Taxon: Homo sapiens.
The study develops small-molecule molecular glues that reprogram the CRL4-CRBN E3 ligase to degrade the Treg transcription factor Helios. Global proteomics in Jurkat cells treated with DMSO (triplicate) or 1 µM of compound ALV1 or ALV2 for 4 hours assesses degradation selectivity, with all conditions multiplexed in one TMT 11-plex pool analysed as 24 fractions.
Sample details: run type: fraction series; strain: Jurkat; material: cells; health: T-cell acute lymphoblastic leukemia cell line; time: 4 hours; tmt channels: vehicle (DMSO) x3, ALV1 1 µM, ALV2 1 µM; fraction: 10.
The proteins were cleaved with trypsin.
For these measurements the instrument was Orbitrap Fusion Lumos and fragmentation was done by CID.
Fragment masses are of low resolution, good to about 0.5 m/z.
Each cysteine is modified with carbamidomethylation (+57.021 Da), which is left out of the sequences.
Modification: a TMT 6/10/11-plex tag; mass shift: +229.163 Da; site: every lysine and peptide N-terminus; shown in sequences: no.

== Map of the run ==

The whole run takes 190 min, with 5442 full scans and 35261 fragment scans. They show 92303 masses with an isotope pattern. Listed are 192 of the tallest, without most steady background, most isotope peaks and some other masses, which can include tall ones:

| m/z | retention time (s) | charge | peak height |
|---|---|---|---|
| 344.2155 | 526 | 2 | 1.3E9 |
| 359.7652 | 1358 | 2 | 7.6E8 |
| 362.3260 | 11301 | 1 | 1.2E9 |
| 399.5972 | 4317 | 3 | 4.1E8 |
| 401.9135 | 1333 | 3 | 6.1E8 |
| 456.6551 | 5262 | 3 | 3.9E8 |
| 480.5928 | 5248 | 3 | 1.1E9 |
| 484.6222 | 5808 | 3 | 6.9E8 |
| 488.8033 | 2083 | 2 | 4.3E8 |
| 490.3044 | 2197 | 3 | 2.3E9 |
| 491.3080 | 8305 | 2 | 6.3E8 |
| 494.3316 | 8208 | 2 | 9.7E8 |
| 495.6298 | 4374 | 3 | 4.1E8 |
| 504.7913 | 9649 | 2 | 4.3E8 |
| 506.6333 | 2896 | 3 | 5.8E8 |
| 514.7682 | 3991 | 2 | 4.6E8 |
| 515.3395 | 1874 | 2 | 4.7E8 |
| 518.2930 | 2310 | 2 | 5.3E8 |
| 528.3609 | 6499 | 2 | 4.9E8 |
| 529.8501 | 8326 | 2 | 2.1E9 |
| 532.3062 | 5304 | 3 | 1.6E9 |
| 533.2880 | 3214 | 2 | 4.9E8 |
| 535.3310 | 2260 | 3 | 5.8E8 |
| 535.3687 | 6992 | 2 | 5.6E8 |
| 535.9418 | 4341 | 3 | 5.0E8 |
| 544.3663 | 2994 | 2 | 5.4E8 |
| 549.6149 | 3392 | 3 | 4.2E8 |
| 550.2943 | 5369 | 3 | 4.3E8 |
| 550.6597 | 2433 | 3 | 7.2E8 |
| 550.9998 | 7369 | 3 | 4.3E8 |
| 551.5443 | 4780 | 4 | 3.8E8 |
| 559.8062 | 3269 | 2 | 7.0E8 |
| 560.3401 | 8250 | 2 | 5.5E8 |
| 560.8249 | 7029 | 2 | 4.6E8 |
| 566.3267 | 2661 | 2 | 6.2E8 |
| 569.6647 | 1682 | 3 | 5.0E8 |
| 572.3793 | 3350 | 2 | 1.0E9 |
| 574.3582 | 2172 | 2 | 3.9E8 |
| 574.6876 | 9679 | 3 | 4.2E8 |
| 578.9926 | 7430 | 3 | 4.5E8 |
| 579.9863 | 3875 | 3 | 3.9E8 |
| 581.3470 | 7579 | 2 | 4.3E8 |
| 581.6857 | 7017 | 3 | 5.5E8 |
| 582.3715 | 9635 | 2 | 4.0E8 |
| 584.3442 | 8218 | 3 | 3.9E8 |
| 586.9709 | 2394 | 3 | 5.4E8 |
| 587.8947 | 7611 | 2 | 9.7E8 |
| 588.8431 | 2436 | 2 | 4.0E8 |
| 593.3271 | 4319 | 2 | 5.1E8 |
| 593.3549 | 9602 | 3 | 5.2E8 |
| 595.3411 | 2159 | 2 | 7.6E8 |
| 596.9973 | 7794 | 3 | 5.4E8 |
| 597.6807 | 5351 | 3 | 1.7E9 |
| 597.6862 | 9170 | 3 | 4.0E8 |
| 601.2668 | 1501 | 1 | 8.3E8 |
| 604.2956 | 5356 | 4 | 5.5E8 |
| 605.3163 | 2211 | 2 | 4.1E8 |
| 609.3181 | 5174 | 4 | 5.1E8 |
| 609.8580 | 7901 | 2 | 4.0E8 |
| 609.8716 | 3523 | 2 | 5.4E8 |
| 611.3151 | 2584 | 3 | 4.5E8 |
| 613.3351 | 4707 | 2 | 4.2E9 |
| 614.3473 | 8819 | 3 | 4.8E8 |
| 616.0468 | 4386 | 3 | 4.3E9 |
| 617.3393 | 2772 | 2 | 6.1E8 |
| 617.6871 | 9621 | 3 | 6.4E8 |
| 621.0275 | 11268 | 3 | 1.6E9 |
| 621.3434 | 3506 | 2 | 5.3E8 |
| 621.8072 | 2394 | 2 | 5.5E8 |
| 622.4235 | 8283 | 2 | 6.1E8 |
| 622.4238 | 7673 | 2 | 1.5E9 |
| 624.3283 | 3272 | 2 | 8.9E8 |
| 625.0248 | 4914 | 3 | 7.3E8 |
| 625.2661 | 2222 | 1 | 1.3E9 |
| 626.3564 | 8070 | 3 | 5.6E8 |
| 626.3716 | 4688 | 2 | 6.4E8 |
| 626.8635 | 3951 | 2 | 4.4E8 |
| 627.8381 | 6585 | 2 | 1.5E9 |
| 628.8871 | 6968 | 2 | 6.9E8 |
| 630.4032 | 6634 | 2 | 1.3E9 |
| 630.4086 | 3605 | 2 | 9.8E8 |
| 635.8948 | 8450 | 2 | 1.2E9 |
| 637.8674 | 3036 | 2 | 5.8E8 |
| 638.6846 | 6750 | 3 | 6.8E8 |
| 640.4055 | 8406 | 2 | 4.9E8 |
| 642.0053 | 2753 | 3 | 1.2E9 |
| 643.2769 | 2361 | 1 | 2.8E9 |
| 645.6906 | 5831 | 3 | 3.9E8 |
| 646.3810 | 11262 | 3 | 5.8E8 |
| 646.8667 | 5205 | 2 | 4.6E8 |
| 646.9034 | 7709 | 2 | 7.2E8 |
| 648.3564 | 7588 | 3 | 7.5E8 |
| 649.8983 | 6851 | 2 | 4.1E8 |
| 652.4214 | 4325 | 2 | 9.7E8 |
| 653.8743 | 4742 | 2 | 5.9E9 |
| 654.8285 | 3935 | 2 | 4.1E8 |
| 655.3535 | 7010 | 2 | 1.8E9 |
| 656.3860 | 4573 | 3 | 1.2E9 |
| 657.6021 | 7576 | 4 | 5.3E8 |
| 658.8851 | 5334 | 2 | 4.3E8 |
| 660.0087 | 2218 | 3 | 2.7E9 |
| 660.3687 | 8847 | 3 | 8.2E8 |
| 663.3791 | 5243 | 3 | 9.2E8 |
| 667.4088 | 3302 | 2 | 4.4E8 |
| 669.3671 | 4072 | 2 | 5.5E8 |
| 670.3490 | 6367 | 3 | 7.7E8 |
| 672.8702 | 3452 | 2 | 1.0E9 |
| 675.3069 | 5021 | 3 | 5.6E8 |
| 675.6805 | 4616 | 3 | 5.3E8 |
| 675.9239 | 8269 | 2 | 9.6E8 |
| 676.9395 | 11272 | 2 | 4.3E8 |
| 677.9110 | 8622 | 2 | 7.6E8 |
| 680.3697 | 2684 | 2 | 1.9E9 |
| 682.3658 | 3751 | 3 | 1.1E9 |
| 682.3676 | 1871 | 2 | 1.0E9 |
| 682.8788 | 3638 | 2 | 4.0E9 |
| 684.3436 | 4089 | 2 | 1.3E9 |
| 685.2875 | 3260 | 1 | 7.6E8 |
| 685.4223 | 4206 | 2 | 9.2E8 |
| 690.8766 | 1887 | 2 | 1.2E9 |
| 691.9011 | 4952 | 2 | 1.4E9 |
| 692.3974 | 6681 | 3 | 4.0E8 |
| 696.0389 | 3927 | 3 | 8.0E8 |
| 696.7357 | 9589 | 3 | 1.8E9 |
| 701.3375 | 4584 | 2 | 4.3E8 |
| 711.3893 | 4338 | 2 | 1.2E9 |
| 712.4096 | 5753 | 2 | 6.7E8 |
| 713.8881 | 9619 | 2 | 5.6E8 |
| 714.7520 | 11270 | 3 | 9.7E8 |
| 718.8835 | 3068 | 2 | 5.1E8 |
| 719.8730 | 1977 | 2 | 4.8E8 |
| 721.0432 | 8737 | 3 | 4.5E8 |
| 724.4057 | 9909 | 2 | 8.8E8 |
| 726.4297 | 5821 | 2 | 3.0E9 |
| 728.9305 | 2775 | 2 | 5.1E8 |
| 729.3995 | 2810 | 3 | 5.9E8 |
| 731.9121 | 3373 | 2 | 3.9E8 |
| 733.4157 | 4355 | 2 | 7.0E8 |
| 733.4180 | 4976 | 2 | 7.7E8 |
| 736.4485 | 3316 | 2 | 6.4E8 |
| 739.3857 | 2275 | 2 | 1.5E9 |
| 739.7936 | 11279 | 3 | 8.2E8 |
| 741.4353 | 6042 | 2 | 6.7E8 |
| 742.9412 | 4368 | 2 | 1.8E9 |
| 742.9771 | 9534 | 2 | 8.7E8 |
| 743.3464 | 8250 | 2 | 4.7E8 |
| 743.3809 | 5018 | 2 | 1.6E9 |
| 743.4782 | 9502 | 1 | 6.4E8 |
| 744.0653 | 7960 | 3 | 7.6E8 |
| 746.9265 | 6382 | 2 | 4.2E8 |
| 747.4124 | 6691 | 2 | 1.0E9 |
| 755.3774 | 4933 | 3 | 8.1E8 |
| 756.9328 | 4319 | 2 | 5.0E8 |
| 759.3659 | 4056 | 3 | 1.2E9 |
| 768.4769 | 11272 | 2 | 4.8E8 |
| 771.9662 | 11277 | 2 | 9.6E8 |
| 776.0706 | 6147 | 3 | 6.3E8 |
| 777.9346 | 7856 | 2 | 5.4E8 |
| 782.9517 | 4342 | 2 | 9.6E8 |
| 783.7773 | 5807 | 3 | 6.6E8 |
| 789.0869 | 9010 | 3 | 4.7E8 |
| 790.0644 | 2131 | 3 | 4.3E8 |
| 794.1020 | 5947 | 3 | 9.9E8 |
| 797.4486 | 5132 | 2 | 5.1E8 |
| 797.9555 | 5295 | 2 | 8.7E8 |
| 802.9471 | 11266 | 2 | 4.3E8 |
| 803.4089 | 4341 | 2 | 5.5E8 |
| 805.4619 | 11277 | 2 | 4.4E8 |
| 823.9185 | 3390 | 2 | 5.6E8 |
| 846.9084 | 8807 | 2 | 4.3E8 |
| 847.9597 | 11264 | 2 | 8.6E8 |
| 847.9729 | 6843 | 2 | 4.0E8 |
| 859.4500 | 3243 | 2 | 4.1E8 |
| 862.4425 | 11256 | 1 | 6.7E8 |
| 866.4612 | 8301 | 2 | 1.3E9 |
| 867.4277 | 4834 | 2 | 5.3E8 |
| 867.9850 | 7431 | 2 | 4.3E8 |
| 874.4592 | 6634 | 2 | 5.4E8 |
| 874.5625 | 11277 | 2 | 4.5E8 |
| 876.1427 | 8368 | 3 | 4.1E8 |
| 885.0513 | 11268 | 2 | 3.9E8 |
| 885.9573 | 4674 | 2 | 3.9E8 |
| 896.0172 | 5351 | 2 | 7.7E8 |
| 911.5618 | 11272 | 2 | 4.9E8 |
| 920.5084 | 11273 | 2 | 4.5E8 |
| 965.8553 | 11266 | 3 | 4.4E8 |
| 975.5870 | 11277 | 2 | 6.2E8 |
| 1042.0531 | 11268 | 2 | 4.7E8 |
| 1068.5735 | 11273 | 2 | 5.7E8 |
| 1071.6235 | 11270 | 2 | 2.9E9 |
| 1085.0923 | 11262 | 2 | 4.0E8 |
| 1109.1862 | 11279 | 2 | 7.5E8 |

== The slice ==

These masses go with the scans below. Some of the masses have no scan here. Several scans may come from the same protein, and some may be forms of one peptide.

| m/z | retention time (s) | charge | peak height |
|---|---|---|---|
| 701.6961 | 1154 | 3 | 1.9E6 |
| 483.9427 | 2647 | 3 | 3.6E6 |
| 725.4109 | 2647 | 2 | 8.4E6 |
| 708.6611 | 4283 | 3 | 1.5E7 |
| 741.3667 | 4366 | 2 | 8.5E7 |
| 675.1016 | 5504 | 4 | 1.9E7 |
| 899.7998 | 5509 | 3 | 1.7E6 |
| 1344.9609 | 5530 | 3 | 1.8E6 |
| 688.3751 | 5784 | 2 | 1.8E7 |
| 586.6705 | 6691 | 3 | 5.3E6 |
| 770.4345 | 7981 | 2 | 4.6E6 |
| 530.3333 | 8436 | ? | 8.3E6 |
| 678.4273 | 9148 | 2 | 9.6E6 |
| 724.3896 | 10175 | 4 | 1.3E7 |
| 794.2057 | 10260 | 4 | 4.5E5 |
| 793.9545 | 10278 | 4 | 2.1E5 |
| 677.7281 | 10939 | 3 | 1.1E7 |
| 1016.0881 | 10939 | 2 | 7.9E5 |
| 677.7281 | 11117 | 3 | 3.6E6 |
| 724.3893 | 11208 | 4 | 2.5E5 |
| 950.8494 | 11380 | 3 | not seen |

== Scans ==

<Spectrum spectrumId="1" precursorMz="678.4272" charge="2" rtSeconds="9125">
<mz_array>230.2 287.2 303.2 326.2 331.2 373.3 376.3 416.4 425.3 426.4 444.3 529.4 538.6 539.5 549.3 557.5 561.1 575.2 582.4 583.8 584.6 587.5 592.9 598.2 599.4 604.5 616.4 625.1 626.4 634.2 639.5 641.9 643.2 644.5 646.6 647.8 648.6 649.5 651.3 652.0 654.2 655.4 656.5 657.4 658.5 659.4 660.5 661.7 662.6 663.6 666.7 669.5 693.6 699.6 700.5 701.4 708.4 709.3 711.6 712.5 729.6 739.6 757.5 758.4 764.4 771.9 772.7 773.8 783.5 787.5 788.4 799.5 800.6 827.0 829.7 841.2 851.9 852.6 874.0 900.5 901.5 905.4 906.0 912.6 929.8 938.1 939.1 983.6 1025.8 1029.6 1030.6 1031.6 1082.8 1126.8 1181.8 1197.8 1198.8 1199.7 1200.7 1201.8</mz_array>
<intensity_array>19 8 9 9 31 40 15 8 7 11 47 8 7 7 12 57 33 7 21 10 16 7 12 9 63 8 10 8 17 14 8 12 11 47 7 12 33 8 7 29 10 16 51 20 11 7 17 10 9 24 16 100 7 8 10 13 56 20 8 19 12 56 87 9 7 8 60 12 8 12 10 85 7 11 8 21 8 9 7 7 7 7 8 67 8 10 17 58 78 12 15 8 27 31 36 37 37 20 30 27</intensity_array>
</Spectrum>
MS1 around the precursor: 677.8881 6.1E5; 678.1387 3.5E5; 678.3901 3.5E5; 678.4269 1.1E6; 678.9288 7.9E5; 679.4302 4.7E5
First choice: TLLSIPEVVR, 0.99
Peak identities: 303.2 is a1; 331.2 is b1; 373.3 is y3; 416.4 is a2; 426.4 is b2-H2O; 444.3 is b2; 529.4 is a3; 557.5 is b3; 599.4 is y5; 616.4 is a4; 626.4 is b4-H2O; 644.5 is b4; 669.5 is parent-H2O²⁺; 712.5 is y6; 729.6 is a5; 739.6 is b5-H2O; 757.5 is b5; 758.4 is b5+i; 799.5 is y7; 800.6 is y7+i; 912.6 is y8; 983.6 is b7; 1025.8 is y9; 1082.8 is b8; 1181.8 is b9

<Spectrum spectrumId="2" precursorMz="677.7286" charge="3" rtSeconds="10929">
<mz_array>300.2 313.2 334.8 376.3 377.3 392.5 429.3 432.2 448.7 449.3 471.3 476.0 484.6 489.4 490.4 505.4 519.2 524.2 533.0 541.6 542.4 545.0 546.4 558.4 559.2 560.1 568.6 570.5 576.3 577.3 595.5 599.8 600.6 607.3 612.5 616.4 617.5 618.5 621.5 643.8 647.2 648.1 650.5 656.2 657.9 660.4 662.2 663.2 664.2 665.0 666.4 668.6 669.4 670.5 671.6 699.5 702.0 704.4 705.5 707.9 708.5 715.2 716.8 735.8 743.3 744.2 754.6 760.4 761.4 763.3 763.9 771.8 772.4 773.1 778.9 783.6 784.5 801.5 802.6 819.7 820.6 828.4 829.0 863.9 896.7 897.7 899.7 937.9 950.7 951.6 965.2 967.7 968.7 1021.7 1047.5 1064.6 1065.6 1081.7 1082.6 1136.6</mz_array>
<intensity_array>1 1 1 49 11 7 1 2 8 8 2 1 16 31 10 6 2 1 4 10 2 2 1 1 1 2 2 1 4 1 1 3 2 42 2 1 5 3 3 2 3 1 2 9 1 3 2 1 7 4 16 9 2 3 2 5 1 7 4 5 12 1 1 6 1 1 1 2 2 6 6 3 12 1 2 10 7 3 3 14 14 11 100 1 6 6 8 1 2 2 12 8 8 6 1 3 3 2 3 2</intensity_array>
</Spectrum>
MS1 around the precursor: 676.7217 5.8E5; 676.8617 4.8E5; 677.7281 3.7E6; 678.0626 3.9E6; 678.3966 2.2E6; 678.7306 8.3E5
First choice: AQLQILANMDSQLK, 0.99
Peak identities: 376.3 is y1; 377.3 is y1+i; 484.6 is b7²⁺; 489.4 is y2; 490.4 is y2+i; 541.6 is b8²⁺; 607.3 is b9²⁺; 617.5 is y3; 670.5 is b4; 704.4 is y4; 705.5 is y4+i; 783.6 is b5; 801.5 is y5-H2O; 819.7 is b13-H2O²⁺ or y5; 828.4 is b13²⁺; 896.7 is b6; 967.7 is b7; 1064.6 is y7

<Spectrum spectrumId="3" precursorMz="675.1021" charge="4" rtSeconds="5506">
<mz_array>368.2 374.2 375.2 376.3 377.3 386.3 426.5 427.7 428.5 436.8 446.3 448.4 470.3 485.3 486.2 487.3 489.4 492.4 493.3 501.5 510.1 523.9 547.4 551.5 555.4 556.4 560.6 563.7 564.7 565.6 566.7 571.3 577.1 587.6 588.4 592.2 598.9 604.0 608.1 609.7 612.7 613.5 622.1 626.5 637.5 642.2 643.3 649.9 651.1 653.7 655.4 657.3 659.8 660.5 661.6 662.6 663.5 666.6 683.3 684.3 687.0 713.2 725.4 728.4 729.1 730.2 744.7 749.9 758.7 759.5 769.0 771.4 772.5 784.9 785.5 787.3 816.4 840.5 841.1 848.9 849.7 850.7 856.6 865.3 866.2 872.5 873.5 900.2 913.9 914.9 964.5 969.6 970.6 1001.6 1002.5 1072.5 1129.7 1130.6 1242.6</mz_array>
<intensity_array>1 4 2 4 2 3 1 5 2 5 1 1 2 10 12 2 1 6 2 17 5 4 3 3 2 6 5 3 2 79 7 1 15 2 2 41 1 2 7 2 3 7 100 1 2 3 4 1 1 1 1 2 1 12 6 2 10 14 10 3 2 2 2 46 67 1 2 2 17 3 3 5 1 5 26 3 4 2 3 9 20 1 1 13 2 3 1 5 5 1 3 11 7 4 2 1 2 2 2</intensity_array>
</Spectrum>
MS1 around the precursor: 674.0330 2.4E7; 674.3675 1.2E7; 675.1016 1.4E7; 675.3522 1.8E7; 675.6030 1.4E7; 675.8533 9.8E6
First choice: HSTSETEQLLCGRPPDLTALSR, 0.99
Peak identities: 485.3 is y9²⁺; 486.2 is y13³⁺; 501.5 is b7²⁺; 547.4 is y5; 565.6 is b8²⁺; 577.1 is b13³⁺; 592.2 is y11²⁺; 622.1 is b9²⁺; 660.5 is y6; 661.6 is y6+i; 728.4 is y13²⁺; 758.7 is b11²⁺; 771.4 is b5; 772.5 is b5+i; 848.9 is y15²⁺; 865.3 is b13²⁺; 969.6 is y9; 970.6 is y9+i; 1001.6 is b7; 1002.5 is b7+i

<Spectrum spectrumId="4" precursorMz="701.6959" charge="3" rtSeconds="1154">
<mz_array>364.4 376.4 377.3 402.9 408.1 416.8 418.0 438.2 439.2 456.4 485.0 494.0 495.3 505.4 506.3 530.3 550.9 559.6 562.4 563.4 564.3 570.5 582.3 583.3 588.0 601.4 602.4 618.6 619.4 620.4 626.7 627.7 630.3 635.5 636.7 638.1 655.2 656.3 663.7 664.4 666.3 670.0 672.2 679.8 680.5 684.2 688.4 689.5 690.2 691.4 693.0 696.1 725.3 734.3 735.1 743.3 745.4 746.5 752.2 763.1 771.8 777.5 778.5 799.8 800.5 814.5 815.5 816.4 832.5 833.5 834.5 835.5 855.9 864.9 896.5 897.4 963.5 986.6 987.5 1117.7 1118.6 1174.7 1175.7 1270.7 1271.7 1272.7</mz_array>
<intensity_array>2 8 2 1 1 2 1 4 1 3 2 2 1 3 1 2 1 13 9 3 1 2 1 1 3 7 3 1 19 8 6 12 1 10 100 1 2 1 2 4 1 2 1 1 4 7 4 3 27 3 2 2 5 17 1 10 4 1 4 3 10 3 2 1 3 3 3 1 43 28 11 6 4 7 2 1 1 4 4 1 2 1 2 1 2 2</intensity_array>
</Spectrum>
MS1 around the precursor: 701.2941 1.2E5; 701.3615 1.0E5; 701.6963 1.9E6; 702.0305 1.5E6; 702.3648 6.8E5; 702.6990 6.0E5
First choice: AASAASGSPGPGEGSAGGEK, 0.99
Peak identities: 376.4 is y1; 377.3 is y1+i; 505.4 is y2; 506.3 is y2+i; 530.3 is b4; 559.6 is y10²⁺; 562.4 is y3; 563.4 is y3+i; 588.0 is y11²⁺; 619.4 is y4; 620.4 is y4+i; 627.7 is y12-H2O²⁺ or y12-NH3²⁺; 635.5 is b13²⁺; 636.7 is y12²⁺; 688.4 is b6; 734.3 is b16-H2O²⁺ or b16-NH3²⁺; 745.4 is b7; 746.5 is b7+i; 771.8 is b17²⁺; 777.5 is y6; 832.5 is b8; 833.5 is b8+i; 834.5 is y7; 835.5 is y7+i; 986.6 is b10; 1117.7 is y10; 1174.7 is y11

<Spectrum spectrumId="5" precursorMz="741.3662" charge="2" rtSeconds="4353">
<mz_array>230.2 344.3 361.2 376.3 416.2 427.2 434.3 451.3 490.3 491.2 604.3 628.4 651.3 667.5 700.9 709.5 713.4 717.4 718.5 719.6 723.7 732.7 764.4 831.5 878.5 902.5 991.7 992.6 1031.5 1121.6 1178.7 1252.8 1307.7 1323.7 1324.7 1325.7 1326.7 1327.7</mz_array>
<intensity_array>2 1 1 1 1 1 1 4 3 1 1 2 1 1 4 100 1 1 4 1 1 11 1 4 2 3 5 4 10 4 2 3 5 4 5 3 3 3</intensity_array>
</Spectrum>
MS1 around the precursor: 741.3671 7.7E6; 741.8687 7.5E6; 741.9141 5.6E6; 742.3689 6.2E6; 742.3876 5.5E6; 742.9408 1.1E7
First choice: MENNLAEFER, 0.99
Peak identities: 451.3 is y3; 490.3 is b2; 604.3 is b3; 718.5 is b4; 719.6 is b4+i; 732.7 is parent-H2O²⁺; 831.5 is b5; 902.5 is b6; 1031.5 is b7; 1121.6 is y9; 1178.7 is b8; 1307.7 is b9

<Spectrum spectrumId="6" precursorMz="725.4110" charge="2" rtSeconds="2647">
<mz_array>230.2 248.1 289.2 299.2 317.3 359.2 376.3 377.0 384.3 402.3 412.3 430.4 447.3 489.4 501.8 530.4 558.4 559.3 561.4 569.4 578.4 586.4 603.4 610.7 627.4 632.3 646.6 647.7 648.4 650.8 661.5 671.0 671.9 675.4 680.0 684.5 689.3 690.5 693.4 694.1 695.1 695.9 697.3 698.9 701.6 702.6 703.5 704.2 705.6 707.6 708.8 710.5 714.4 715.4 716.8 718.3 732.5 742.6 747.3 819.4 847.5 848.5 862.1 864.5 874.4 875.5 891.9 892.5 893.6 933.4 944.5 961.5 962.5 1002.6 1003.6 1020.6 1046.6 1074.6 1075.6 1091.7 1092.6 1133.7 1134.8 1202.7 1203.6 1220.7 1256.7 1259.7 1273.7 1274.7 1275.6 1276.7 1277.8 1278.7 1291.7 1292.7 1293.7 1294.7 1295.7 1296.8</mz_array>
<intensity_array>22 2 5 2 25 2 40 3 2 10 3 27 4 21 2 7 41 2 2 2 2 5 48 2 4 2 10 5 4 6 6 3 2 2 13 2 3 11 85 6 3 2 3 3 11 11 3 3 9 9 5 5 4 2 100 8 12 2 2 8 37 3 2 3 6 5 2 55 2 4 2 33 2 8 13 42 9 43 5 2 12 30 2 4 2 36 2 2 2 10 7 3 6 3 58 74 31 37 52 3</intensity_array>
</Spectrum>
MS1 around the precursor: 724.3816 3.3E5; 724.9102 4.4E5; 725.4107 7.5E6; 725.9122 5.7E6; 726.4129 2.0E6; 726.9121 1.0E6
First choice: SLQCENLK, 0.99
Peak identities: 289.2 is a1; 317.3 is b1; 376.3 is y1; 402.3 is a2; 412.3 is b2-H2O; 430.4 is b2; 489.4 is y2; 530.4 is a3; 558.4 is b3; 559.3 is b3+i; 586.4 is y3-NH3; 603.4 is y3; 690.5 is a4; 716.8 is parent-H2O²⁺; 732.5 is y4; 847.5 is b5; 848.5 is b5+i; 892.5 is y5; 893.6 is y5+i; 944.5 is b6-NH3; 961.5 is b6; 962.5 is b6+i; 1002.6 is y6-H2O; 1003.6 is y6-NH3; 1020.6 is y6; 1046.6 is a7; 1074.6 is b7; 1075.6 is b7+i; 1133.7 is y7; 1134.8 is y7+i

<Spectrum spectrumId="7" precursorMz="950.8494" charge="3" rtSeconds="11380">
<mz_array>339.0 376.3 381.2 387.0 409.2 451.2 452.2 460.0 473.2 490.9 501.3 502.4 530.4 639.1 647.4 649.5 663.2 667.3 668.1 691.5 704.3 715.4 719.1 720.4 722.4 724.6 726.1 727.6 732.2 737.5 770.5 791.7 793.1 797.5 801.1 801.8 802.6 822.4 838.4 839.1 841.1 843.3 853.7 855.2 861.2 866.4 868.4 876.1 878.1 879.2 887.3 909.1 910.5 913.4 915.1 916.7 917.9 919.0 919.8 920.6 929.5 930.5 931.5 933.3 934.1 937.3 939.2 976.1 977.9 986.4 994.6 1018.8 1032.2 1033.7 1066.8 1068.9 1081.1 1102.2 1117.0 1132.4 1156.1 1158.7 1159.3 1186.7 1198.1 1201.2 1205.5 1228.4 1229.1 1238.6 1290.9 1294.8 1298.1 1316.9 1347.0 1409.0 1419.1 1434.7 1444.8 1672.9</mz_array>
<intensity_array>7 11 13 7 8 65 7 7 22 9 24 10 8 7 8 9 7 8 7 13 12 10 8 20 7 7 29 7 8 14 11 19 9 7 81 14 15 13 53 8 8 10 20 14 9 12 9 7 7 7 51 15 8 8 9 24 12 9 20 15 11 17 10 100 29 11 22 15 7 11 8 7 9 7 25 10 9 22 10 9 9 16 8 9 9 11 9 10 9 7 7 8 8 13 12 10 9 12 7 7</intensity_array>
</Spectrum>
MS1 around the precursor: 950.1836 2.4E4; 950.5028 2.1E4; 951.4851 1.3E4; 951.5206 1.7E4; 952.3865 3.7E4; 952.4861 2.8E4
First choice: not identified

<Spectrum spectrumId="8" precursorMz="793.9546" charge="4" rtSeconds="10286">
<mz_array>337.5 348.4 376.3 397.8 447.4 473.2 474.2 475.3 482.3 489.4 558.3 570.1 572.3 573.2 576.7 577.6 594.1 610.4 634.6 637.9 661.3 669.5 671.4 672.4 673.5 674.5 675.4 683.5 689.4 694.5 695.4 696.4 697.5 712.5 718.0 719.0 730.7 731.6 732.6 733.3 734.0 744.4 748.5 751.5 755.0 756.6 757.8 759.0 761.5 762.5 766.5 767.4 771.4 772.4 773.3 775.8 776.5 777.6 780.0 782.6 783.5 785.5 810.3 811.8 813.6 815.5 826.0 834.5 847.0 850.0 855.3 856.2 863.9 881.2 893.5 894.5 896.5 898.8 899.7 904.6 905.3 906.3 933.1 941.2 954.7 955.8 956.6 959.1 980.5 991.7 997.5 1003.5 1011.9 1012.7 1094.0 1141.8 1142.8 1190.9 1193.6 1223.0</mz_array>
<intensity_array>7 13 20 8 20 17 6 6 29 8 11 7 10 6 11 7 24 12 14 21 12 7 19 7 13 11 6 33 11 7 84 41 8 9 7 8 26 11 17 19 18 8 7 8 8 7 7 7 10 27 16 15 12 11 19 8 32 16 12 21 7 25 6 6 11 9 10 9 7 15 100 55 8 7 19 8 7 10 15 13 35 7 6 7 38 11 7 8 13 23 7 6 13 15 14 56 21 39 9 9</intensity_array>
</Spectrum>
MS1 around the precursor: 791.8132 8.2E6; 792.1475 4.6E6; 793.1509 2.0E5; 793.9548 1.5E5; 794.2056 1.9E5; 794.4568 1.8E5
First choice: QAEHVPPYDVVPSMRPVVLVGPSLK, 0.95
Peak identities: 337.5 is y4²⁺; 348.4 is b4²⁺; 376.3 is y1; 397.8 is b5²⁺; 489.4 is y2; 558.3 is b3; 673.5 is y4; 683.5 is b10²⁺; 695.4 is b4; 696.4 is b4+i; 712.5 is y5-H2O; 730.7 is y5; 731.6 is y5+i; 855.3 is y14²⁺; 904.6 is y15²⁺; 1011.9 is y17²⁺; 1141.8 is y19²⁺

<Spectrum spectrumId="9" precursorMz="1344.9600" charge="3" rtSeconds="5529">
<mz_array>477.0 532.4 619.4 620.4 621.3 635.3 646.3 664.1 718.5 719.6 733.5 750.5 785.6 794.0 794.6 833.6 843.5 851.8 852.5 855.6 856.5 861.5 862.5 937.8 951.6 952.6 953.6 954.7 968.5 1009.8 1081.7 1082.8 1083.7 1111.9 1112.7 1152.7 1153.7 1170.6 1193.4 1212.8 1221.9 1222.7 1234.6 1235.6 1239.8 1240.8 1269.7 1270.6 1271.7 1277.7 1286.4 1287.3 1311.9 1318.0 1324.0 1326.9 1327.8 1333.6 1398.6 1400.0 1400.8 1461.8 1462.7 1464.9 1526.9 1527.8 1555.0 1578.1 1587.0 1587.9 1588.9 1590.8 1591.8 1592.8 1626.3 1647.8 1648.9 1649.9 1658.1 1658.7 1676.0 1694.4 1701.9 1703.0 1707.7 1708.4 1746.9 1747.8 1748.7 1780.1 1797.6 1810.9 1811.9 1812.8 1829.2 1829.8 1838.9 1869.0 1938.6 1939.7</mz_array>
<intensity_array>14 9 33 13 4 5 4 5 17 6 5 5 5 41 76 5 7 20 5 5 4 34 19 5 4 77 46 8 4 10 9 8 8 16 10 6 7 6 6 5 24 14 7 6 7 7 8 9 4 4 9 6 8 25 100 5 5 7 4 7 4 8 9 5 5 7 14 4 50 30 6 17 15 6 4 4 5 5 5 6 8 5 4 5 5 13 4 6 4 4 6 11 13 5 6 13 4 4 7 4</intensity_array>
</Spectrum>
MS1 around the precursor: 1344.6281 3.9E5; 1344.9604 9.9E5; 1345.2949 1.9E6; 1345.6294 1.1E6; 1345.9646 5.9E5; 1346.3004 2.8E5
First choice: QGSGSSQPM[+15.9949]EVQEGYGFGSGDDPYSSAEPHVSGVK picked at isotope +1, 0.90; alternatively QGSGSSQPM[+15.9949]EVQ[+0.9840]EGYGFGSGDDPYSSAEPHVSGVK, 0.05
The 1 Da shift has two readings: isotope or deamidation.
Peak identities (first sequence): 477.0 is y7²⁺; 532.4 is y3; 619.4 is y4; 620.4 is y4+i; 646.3 is b5; 718.5 is y5; 719.6 is y5+i; 733.5 is b6; 794.0 is y13²⁺; 843.5 is b7-H2O; 851.8 is y14²⁺ or y23-H2O³⁺; 855.6 is y6; 856.5 is y6+i; 861.5 is b7; 862.5 is b7+i; 952.6 is y7; 953.6 is y7+i; 1009.8 is y18²⁺; 1081.7 is y8; 1111.9 is y20²⁺; 1152.7 is y9; 1221.9 is y22²⁺; 1234.6 is b10; 1235.6 is b10+i; 1239.8 is y10; 1286.4 is y23²⁺; 1326.9 is y11; 1327.8 is y11+i; 1333.6 is b11; 1461.8 is b12; 1462.7 is b12+i; 1587.0 is y13; 1587.9 is y13+i; 1590.8 is b13; 1591.8 is b13+i; 1647.8 is b14; 1701.9 is y14; 1810.9 is b15; 1811.9 is b15+i

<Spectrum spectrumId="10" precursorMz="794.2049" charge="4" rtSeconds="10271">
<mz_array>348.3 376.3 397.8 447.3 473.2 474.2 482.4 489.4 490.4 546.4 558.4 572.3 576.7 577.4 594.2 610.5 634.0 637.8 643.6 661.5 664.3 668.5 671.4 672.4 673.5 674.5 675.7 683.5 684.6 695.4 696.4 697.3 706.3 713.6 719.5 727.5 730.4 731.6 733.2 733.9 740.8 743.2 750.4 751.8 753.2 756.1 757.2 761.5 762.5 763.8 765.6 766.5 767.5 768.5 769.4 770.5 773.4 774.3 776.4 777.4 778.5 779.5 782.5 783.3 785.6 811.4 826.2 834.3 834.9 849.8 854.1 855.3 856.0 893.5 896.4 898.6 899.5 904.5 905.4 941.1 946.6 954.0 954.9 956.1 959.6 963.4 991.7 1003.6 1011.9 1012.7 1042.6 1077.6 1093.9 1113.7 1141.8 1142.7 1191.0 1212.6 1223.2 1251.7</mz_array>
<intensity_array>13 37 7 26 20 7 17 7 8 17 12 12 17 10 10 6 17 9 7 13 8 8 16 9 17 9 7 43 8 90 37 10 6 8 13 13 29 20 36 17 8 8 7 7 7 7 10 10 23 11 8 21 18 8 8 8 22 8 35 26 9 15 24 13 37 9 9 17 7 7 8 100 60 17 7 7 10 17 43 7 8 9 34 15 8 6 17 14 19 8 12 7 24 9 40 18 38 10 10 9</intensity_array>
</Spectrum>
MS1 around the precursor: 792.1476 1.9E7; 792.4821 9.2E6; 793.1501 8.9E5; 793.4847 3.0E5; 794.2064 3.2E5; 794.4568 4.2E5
First choice: QAEHVPPYDVVPSMRPVVLVGPSLK picked at isotope +1, 0.99
Peak identities: 348.3 is b4²⁺; 376.3 is y1; 397.8 is b5²⁺; 489.4 is y2; 558.4 is b3 or y3-H2O; 634.0 is b9²⁺; 673.5 is y4; 674.5 is y4+i; 683.5 is b10²⁺; 695.4 is b4; 696.4 is b4+i; 730.4 is y5; 733.2 is b11²⁺; 855.3 is y14²⁺; 904.5 is y15²⁺; 959.6 is b15-H2O²⁺; 1011.9 is y17²⁺; 1141.8 is y19²⁺

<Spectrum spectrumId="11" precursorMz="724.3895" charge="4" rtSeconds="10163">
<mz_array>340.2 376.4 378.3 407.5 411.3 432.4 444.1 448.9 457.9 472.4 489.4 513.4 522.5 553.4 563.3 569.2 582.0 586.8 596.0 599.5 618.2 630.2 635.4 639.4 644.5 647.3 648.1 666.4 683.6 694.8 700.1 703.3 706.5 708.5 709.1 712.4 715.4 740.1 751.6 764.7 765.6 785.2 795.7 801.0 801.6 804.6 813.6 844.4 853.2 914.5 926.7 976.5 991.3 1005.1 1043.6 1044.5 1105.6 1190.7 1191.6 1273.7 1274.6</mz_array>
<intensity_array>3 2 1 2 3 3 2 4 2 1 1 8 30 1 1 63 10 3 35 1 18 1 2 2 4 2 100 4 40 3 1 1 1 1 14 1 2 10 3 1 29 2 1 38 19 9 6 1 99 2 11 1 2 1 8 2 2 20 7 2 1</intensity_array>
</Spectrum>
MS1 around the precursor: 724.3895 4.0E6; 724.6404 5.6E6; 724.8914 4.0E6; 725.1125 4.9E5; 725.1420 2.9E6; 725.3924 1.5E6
First choice: HWLFTEFPELAPSQNQNHLK, 0.99
Peak identities: 457.9 is b5²⁺; 513.4 is b6-H2O²⁺; 522.5 is b6²⁺; 569.2 is y13³⁺; 596.0 is b7²⁺; 618.2 is y14³⁺; 644.5 is b8²⁺; 648.1 is y9²⁺; 666.4 is b3; 683.6 is y10²⁺; 694.8 is y16³⁺; 709.1 is b9²⁺; 740.1 is y11²⁺; 765.6 is b10²⁺; 801.0 is b11²⁺; 804.6 is y12²⁺; 813.6 is b4; 853.2 is y13²⁺; 914.5 is b5; 926.7 is y14²⁺; 991.3 is y15²⁺; 1043.6 is b6; 1044.5 is b6+i; 1190.7 is b7; 1191.6 is b7+i

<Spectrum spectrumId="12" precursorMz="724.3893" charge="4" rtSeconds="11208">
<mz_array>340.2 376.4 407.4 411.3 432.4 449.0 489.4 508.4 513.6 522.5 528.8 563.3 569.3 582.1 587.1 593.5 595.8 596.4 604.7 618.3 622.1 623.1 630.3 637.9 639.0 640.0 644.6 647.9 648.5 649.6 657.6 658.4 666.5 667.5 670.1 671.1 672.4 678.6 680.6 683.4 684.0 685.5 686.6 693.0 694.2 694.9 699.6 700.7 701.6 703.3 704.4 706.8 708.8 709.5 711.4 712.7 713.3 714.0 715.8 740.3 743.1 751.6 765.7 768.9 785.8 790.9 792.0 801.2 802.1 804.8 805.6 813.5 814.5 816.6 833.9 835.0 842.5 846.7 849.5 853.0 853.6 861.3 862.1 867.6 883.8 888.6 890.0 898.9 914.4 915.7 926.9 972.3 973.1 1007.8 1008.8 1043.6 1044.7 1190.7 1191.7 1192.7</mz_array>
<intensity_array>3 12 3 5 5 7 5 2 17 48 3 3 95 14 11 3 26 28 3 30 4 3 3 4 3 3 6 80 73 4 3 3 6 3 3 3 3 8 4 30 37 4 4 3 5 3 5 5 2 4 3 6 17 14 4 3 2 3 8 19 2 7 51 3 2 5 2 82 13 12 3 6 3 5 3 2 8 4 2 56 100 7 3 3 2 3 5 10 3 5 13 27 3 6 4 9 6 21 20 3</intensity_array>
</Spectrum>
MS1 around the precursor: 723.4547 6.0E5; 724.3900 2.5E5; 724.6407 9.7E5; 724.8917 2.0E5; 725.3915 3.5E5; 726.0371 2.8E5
Same precursor as scan 11, but 17 min later. Shared peaks include that scan's b11²⁺, y9²⁺, y10²⁺, y12²⁺, y13²⁺, y13³⁺, y14²⁺ and y14³⁺.
First choice: HWLFTEFPELAPSQNQNHLK, 0.99
Peak identities: 376.4 is y1; 489.4 is y2; 522.5 is b6²⁺; 569.3 is y13³⁺; 595.8 is b7²⁺; 618.3 is y14³⁺; 647.9 is y9²⁺; 666.5 is b3; 667.5 is b3+i; 683.4 is y10²⁺; 708.8 is b9²⁺; 740.3 is y11²⁺ or y4; 765.7 is b10²⁺; 801.2 is b11²⁺; 804.8 is y12²⁺; 813.5 is b4; 814.5 is b4+i; 853.0 is y13²⁺; 926.9 is y14²⁺; 1043.6 is b6; 1044.7 is b6+i; 1190.7 is b7

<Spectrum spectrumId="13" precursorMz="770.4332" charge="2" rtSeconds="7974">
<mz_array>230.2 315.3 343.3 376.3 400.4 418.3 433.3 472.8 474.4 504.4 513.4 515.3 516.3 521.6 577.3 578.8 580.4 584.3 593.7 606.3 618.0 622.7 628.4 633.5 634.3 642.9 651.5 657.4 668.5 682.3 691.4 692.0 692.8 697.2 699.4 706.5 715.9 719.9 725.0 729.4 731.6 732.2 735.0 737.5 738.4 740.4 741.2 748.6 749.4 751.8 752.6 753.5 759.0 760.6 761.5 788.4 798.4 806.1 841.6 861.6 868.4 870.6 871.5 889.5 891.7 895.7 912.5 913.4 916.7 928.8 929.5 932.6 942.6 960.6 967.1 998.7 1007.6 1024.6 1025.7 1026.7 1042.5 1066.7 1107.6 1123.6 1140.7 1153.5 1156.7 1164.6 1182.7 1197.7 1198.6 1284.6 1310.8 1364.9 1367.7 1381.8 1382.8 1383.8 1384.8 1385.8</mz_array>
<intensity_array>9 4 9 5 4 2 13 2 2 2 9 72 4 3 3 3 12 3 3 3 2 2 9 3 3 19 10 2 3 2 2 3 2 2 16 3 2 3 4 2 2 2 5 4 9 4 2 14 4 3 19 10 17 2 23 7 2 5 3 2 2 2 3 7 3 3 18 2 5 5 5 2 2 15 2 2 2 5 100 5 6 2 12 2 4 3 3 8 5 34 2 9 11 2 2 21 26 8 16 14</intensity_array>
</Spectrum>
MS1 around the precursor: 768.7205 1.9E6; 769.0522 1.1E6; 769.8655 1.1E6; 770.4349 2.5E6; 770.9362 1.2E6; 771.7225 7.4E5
First choice: IGDLCTAFGK, 0.99
Peak identities: 315.3 is a1; 343.3 is b1; 376.3 is y1; 400.4 is b2; 433.3 is y2; 513.4 is y7²⁺; 515.3 is b3; 516.3 is b3+i; 580.4 is y3; 628.4 is b4; 651.5 is y4; 752.6 is y5; 753.5 is y5+i; 761.5 is parent-H2O²⁺; 788.4 is b5; 871.5 is b6-H2O; 889.5 is b6; 912.5 is y6; 913.4 is y6+i; 942.6 is b7-H2O; 960.6 is b7; 1007.6 is y7-H2O; 1025.7 is y7; 1026.7 is y7+i; 1107.6 is b8; 1123.6 is y8-NH3; 1140.7 is y8; 1164.6 is b9; 1197.7 is y9; 1198.6 is y9+i

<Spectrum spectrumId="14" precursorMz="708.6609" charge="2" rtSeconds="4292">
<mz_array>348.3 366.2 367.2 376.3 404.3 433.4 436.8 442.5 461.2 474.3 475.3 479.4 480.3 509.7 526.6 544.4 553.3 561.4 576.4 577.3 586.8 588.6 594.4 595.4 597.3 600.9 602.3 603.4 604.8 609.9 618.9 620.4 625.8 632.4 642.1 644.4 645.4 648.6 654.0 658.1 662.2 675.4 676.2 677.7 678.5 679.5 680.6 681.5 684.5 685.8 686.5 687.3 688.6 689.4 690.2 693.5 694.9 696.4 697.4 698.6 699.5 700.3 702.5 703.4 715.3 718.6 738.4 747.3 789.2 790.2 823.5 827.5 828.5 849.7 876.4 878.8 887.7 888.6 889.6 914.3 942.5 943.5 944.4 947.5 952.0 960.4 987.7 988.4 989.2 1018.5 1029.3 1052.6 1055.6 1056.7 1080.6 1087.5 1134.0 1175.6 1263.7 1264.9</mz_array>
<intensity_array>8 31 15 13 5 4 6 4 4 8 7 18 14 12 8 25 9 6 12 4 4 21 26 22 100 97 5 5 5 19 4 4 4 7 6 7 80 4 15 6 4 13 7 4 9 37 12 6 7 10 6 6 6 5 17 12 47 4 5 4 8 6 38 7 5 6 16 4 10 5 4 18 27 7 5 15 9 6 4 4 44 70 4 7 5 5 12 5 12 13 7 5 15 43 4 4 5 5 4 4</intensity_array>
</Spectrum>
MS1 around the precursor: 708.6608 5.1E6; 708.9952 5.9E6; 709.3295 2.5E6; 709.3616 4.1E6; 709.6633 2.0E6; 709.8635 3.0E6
First choice: no reliable match

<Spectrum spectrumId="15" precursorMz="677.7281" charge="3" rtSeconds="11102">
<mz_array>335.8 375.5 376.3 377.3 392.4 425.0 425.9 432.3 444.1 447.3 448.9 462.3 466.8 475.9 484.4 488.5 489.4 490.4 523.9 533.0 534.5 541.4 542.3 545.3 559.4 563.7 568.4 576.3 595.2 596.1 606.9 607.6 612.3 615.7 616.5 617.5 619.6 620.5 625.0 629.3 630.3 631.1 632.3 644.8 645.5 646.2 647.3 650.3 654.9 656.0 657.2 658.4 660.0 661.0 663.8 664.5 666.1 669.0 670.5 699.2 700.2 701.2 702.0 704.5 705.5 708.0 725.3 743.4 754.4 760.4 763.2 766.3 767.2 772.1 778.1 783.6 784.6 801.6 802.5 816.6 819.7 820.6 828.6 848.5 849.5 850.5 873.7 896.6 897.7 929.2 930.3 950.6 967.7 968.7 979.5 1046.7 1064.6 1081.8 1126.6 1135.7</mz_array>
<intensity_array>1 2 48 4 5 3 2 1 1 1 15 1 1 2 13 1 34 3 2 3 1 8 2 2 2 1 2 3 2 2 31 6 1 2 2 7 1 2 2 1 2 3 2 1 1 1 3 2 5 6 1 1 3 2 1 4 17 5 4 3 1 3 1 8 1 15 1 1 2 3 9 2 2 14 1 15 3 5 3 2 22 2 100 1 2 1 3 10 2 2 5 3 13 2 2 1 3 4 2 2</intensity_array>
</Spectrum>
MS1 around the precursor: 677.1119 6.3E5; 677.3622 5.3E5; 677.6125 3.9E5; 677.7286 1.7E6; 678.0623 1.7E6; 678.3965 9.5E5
The same precursor as scan 2, but 3 min later. The peaks in common include scan 2's b8²⁺, b9²⁺, b13²⁺, y1, y2, y3, y4 and y7.
First choice: AQLQILANMDSQLK, 0.99
Peak identities: 376.3 is y1; 377.3 is y1+i; 448.9 is b6²⁺; 484.4 is b7²⁺; 489.4 is y2; 490.4 is y2+i; 541.4 is b8²⁺; 606.9 is b9²⁺; 617.5 is y3; 664.5 is b10²⁺; 670.5 is b4; 704.5 is y4; 705.5 is y4+i; 708.0 is b11²⁺; 763.2 is b12-H2O²⁺; 772.1 is b12²⁺; 783.6 is b5; 784.6 is b5+i; 801.6 is y5-H2O; 819.7 is y5 or b13-H2O²⁺; 828.6 is b13²⁺; 896.6 is b6; 897.7 is b6+i; 950.6 is y6; 967.7 is b7; 968.7 is b7+i; 1064.6 is y7; 1081.8 is b8

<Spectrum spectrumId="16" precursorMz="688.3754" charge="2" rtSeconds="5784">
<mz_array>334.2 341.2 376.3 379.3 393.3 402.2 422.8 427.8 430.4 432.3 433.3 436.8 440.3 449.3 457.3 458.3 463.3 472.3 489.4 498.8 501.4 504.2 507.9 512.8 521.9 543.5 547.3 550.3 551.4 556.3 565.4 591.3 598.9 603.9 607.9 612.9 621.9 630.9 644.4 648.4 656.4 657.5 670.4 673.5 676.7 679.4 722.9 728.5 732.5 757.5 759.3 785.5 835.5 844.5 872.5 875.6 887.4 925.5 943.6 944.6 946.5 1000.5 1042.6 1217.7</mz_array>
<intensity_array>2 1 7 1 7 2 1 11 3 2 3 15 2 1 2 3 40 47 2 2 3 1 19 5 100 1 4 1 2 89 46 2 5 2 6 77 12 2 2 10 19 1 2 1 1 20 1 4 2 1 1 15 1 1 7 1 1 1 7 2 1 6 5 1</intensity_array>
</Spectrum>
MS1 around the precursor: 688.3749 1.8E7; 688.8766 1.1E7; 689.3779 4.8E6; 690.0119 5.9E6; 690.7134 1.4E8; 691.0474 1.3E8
First choice: SIAFHSAVSLD, 0.99
Peak identities: 334.2 is y3; 393.3 is b5²⁺; 427.8 is b6-H2O²⁺; 430.4 is b2; 433.3 is y4; 436.8 is b6²⁺; 463.3 is b7-H2O²⁺; 472.3 is b7²⁺; 501.4 is b3; 521.9 is b8²⁺; 556.3 is b9-H2O²⁺; 565.4 is b9²⁺; 612.9 is b10-H2O²⁺; 621.9 is b10²⁺; 648.4 is b4; 679.4 is parent-H2O²⁺; 728.5 is y7; 785.5 is b5; 872.5 is b6; 943.6 is b7; 944.6 is b7+i; 1042.6 is b8

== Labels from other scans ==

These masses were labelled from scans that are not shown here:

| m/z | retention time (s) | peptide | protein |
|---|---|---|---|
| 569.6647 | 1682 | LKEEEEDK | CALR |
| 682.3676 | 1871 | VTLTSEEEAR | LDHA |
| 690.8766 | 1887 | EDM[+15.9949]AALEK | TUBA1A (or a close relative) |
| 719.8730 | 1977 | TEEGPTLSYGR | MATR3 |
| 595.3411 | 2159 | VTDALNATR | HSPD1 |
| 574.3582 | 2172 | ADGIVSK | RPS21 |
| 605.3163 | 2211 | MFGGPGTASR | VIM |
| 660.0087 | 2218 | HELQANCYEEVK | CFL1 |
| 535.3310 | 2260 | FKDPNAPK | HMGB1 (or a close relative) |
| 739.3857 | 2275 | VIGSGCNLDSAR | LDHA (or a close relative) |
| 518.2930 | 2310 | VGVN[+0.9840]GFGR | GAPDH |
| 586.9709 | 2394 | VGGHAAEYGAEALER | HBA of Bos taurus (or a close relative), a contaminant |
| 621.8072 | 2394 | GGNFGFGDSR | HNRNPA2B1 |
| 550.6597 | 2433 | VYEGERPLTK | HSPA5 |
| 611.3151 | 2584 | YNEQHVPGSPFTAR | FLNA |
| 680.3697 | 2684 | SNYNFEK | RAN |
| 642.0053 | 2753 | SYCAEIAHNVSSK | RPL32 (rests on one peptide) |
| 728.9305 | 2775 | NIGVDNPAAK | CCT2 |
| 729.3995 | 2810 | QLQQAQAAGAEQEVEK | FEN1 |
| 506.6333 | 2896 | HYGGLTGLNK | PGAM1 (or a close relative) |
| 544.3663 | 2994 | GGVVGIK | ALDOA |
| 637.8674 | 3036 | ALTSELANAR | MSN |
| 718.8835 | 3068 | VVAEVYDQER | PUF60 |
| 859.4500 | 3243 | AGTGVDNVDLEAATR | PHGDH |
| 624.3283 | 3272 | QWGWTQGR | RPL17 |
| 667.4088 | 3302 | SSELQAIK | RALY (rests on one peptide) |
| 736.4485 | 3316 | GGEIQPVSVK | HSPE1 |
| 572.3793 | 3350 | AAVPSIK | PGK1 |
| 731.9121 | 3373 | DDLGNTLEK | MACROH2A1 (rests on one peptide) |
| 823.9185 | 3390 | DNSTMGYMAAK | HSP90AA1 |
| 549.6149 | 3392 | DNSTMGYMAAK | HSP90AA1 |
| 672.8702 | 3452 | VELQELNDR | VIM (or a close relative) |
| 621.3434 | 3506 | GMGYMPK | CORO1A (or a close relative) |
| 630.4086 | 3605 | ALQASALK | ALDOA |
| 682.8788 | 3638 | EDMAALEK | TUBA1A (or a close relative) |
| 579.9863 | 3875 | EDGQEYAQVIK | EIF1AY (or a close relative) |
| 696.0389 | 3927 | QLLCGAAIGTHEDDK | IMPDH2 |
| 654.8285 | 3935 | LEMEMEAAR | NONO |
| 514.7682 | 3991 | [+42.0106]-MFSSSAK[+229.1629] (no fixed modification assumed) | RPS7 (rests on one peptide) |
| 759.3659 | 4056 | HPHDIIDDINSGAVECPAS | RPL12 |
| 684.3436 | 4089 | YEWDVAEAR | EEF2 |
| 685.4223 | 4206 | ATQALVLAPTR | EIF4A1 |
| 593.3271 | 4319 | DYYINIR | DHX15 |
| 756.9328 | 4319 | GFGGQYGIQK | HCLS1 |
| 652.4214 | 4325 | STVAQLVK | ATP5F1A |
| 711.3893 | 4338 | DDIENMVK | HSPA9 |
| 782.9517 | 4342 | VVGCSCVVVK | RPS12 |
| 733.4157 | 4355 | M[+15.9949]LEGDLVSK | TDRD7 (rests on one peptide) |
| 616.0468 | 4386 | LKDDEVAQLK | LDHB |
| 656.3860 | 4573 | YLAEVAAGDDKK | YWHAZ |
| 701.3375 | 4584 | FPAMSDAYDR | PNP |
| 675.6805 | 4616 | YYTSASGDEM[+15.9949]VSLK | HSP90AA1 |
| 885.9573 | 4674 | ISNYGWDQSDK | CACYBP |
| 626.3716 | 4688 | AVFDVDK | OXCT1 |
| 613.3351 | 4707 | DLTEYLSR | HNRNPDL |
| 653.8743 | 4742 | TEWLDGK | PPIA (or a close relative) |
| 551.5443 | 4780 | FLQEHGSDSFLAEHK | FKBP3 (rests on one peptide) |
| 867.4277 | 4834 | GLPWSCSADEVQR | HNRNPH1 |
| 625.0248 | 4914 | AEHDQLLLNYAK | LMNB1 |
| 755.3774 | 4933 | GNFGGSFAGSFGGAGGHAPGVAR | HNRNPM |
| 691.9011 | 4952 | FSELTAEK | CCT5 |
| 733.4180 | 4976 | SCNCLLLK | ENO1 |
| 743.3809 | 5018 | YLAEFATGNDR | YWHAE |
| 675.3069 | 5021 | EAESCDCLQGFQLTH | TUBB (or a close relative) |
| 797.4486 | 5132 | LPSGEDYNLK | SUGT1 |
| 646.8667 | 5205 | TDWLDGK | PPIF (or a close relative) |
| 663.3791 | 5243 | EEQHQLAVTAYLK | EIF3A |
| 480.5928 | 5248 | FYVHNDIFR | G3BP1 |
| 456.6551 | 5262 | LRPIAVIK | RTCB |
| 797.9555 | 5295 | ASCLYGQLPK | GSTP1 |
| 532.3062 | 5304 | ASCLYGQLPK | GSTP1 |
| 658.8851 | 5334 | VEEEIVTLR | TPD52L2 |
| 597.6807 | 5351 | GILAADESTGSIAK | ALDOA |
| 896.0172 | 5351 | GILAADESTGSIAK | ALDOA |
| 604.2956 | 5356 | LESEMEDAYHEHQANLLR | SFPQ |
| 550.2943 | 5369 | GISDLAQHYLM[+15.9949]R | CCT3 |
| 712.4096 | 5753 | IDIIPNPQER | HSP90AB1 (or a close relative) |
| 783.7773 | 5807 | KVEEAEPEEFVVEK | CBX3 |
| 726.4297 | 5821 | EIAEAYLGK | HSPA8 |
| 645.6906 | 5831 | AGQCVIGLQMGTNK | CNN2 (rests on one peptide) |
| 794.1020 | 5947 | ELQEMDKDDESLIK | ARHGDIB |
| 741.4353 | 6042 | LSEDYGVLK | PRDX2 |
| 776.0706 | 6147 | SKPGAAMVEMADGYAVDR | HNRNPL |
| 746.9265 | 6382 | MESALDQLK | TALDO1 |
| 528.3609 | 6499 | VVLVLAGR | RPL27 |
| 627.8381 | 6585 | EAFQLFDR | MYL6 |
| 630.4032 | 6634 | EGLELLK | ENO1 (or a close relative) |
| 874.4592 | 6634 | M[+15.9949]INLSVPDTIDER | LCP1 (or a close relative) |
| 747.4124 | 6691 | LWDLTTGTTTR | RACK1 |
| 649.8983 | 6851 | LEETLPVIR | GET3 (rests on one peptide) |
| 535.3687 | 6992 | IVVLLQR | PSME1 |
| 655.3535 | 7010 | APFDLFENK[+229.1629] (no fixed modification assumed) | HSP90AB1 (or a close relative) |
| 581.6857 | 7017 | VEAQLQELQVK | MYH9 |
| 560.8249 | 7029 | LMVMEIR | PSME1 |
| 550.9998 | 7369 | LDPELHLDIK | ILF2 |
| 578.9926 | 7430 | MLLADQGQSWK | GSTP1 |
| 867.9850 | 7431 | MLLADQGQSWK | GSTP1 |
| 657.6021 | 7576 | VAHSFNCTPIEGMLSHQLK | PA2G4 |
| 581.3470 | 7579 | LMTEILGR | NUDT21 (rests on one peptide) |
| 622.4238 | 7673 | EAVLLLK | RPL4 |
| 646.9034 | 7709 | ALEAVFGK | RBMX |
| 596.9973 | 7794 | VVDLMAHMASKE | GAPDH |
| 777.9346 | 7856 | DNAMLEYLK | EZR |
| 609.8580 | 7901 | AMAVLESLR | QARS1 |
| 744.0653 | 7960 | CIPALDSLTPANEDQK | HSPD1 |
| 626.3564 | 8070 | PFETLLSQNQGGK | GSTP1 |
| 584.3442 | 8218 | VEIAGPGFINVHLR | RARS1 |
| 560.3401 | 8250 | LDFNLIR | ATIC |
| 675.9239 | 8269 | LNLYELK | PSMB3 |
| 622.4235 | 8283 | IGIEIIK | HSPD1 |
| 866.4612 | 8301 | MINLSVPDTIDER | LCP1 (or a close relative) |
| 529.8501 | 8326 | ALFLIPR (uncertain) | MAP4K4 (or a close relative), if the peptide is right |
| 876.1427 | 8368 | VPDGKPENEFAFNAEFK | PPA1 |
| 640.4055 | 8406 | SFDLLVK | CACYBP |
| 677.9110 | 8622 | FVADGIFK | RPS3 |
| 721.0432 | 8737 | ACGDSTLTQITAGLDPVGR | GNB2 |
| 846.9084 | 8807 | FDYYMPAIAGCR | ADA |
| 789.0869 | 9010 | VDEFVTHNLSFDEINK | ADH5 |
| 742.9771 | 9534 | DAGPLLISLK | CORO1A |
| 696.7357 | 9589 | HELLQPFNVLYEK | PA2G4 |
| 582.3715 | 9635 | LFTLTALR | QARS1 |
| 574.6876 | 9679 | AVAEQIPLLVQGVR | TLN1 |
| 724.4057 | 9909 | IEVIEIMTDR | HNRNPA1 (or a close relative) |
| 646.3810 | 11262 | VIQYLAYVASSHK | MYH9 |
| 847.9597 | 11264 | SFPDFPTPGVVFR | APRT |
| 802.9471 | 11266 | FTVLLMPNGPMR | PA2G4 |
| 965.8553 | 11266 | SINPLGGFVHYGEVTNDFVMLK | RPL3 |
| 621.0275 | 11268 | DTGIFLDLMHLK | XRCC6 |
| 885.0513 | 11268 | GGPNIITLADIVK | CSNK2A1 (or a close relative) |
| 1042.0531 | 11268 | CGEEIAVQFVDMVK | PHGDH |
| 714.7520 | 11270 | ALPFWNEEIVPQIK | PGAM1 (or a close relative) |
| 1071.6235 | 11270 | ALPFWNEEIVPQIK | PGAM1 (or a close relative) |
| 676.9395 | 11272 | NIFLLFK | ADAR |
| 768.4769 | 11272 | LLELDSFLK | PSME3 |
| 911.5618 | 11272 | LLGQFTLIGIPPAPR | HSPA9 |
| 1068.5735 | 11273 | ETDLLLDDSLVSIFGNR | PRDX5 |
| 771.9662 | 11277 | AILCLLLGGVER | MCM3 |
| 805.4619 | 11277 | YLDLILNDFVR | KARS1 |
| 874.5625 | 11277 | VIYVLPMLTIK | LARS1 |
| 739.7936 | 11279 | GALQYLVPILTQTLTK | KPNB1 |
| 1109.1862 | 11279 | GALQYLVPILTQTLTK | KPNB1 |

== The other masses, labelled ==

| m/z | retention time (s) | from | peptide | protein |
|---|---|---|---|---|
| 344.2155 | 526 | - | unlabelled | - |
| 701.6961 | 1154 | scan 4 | AASAASGSPGPGEGSAGGEK | TRIM28 |
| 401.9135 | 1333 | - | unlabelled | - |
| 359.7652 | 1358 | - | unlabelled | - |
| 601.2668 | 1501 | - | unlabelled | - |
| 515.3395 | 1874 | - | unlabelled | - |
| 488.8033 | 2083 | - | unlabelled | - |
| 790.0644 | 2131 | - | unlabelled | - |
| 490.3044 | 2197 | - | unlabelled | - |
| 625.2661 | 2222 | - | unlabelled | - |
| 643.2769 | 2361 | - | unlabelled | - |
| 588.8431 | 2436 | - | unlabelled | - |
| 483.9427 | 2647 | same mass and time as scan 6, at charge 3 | SLQCENLK | SPAG5 |
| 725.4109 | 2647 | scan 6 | SLQCENLK | SPAG5 |
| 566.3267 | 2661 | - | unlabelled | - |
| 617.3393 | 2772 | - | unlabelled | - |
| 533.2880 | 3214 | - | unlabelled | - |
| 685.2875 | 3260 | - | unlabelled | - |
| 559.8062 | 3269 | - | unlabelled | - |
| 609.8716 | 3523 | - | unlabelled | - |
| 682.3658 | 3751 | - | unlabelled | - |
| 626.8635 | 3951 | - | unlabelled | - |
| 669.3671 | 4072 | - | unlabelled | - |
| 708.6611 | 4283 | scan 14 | unlabelled | - |
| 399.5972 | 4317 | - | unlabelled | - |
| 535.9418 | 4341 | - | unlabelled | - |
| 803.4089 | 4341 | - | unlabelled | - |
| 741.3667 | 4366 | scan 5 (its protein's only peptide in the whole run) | MENNLAEFER | HAUS8 (rests on one peptide) |
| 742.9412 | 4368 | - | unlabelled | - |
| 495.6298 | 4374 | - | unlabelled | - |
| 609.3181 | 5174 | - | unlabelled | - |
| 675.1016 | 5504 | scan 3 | HSTSETEQLLCGRPPDLTALSR | SPAG5 |
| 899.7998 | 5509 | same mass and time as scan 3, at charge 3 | HSTSETEQLLCGRPPDLTALSR | SPAG5 |
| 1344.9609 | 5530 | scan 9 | QGSGSSQPM[+15.9949]EVQEGYGFGSGDDPYSSAEPHVSGVK picked at isotope +1 | TRIM28 |
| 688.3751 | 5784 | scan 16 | SIAFHSAVSLD | STRAP |
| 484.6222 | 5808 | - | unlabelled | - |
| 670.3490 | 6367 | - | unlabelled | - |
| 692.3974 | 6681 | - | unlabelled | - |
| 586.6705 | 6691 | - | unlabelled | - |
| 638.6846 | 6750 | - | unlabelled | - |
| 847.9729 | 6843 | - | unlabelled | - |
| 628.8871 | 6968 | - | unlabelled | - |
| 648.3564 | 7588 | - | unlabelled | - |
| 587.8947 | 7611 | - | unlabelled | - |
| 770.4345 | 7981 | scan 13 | IGDLCTAFGK | KPNB1 |
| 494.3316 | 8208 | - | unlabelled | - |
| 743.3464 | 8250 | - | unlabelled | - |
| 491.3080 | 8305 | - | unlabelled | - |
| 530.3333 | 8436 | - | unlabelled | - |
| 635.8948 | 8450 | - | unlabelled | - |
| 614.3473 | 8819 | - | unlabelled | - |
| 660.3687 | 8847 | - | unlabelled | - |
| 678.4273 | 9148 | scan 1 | TLLSIPEVVR | SPAG5 |
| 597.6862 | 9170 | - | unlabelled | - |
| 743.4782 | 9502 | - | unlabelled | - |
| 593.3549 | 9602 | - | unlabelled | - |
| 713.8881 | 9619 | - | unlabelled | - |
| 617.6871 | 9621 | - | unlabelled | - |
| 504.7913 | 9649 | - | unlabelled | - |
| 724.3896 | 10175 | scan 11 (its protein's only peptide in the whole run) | HWLFTEFPELAPSQNQNHLK | METTL2A (or a close relative) (rests on one peptide) |
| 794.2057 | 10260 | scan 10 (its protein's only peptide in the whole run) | QAEHVPPYDVVPSMRPVVLVGPSLK picked at isotope +1 | CACNB3 (rests on one peptide) |
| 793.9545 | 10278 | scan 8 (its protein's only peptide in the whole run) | QAEHVPPYDVVPSMRPVVLVGPSLK | CACNB3 (rests on one peptide) |
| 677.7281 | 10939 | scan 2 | AQLQILANMDSQLK | SPAG5 |
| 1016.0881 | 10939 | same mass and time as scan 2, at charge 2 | AQLQILANMDSQLK | SPAG5 |
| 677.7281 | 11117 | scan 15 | AQLQILANMDSQLK | SPAG5 |
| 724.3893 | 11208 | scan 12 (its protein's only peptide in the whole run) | HWLFTEFPELAPSQNQNHLK | METTL2A (or a close relative) (rests on one peptide) |
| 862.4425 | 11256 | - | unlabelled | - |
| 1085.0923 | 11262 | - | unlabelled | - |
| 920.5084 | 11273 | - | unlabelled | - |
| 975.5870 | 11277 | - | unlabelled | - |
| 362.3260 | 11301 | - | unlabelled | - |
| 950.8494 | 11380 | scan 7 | unlabelled | - |

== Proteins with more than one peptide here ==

- Scans 1, 2, 3, 6 and 15: 4 peptides of Sperm-associated antigen 5 (SPAG5, Q96R06). These scans cover residues 410-431, 724-737, 835-842 and 1171-1180 of its 1193 residues.
- Scans 4 and 9: 2 peptides of Transcription intermediary factor 1-beta (TRIM28, Q13263). These scans cover residues 12-31 and 435-469 of its 835 residues.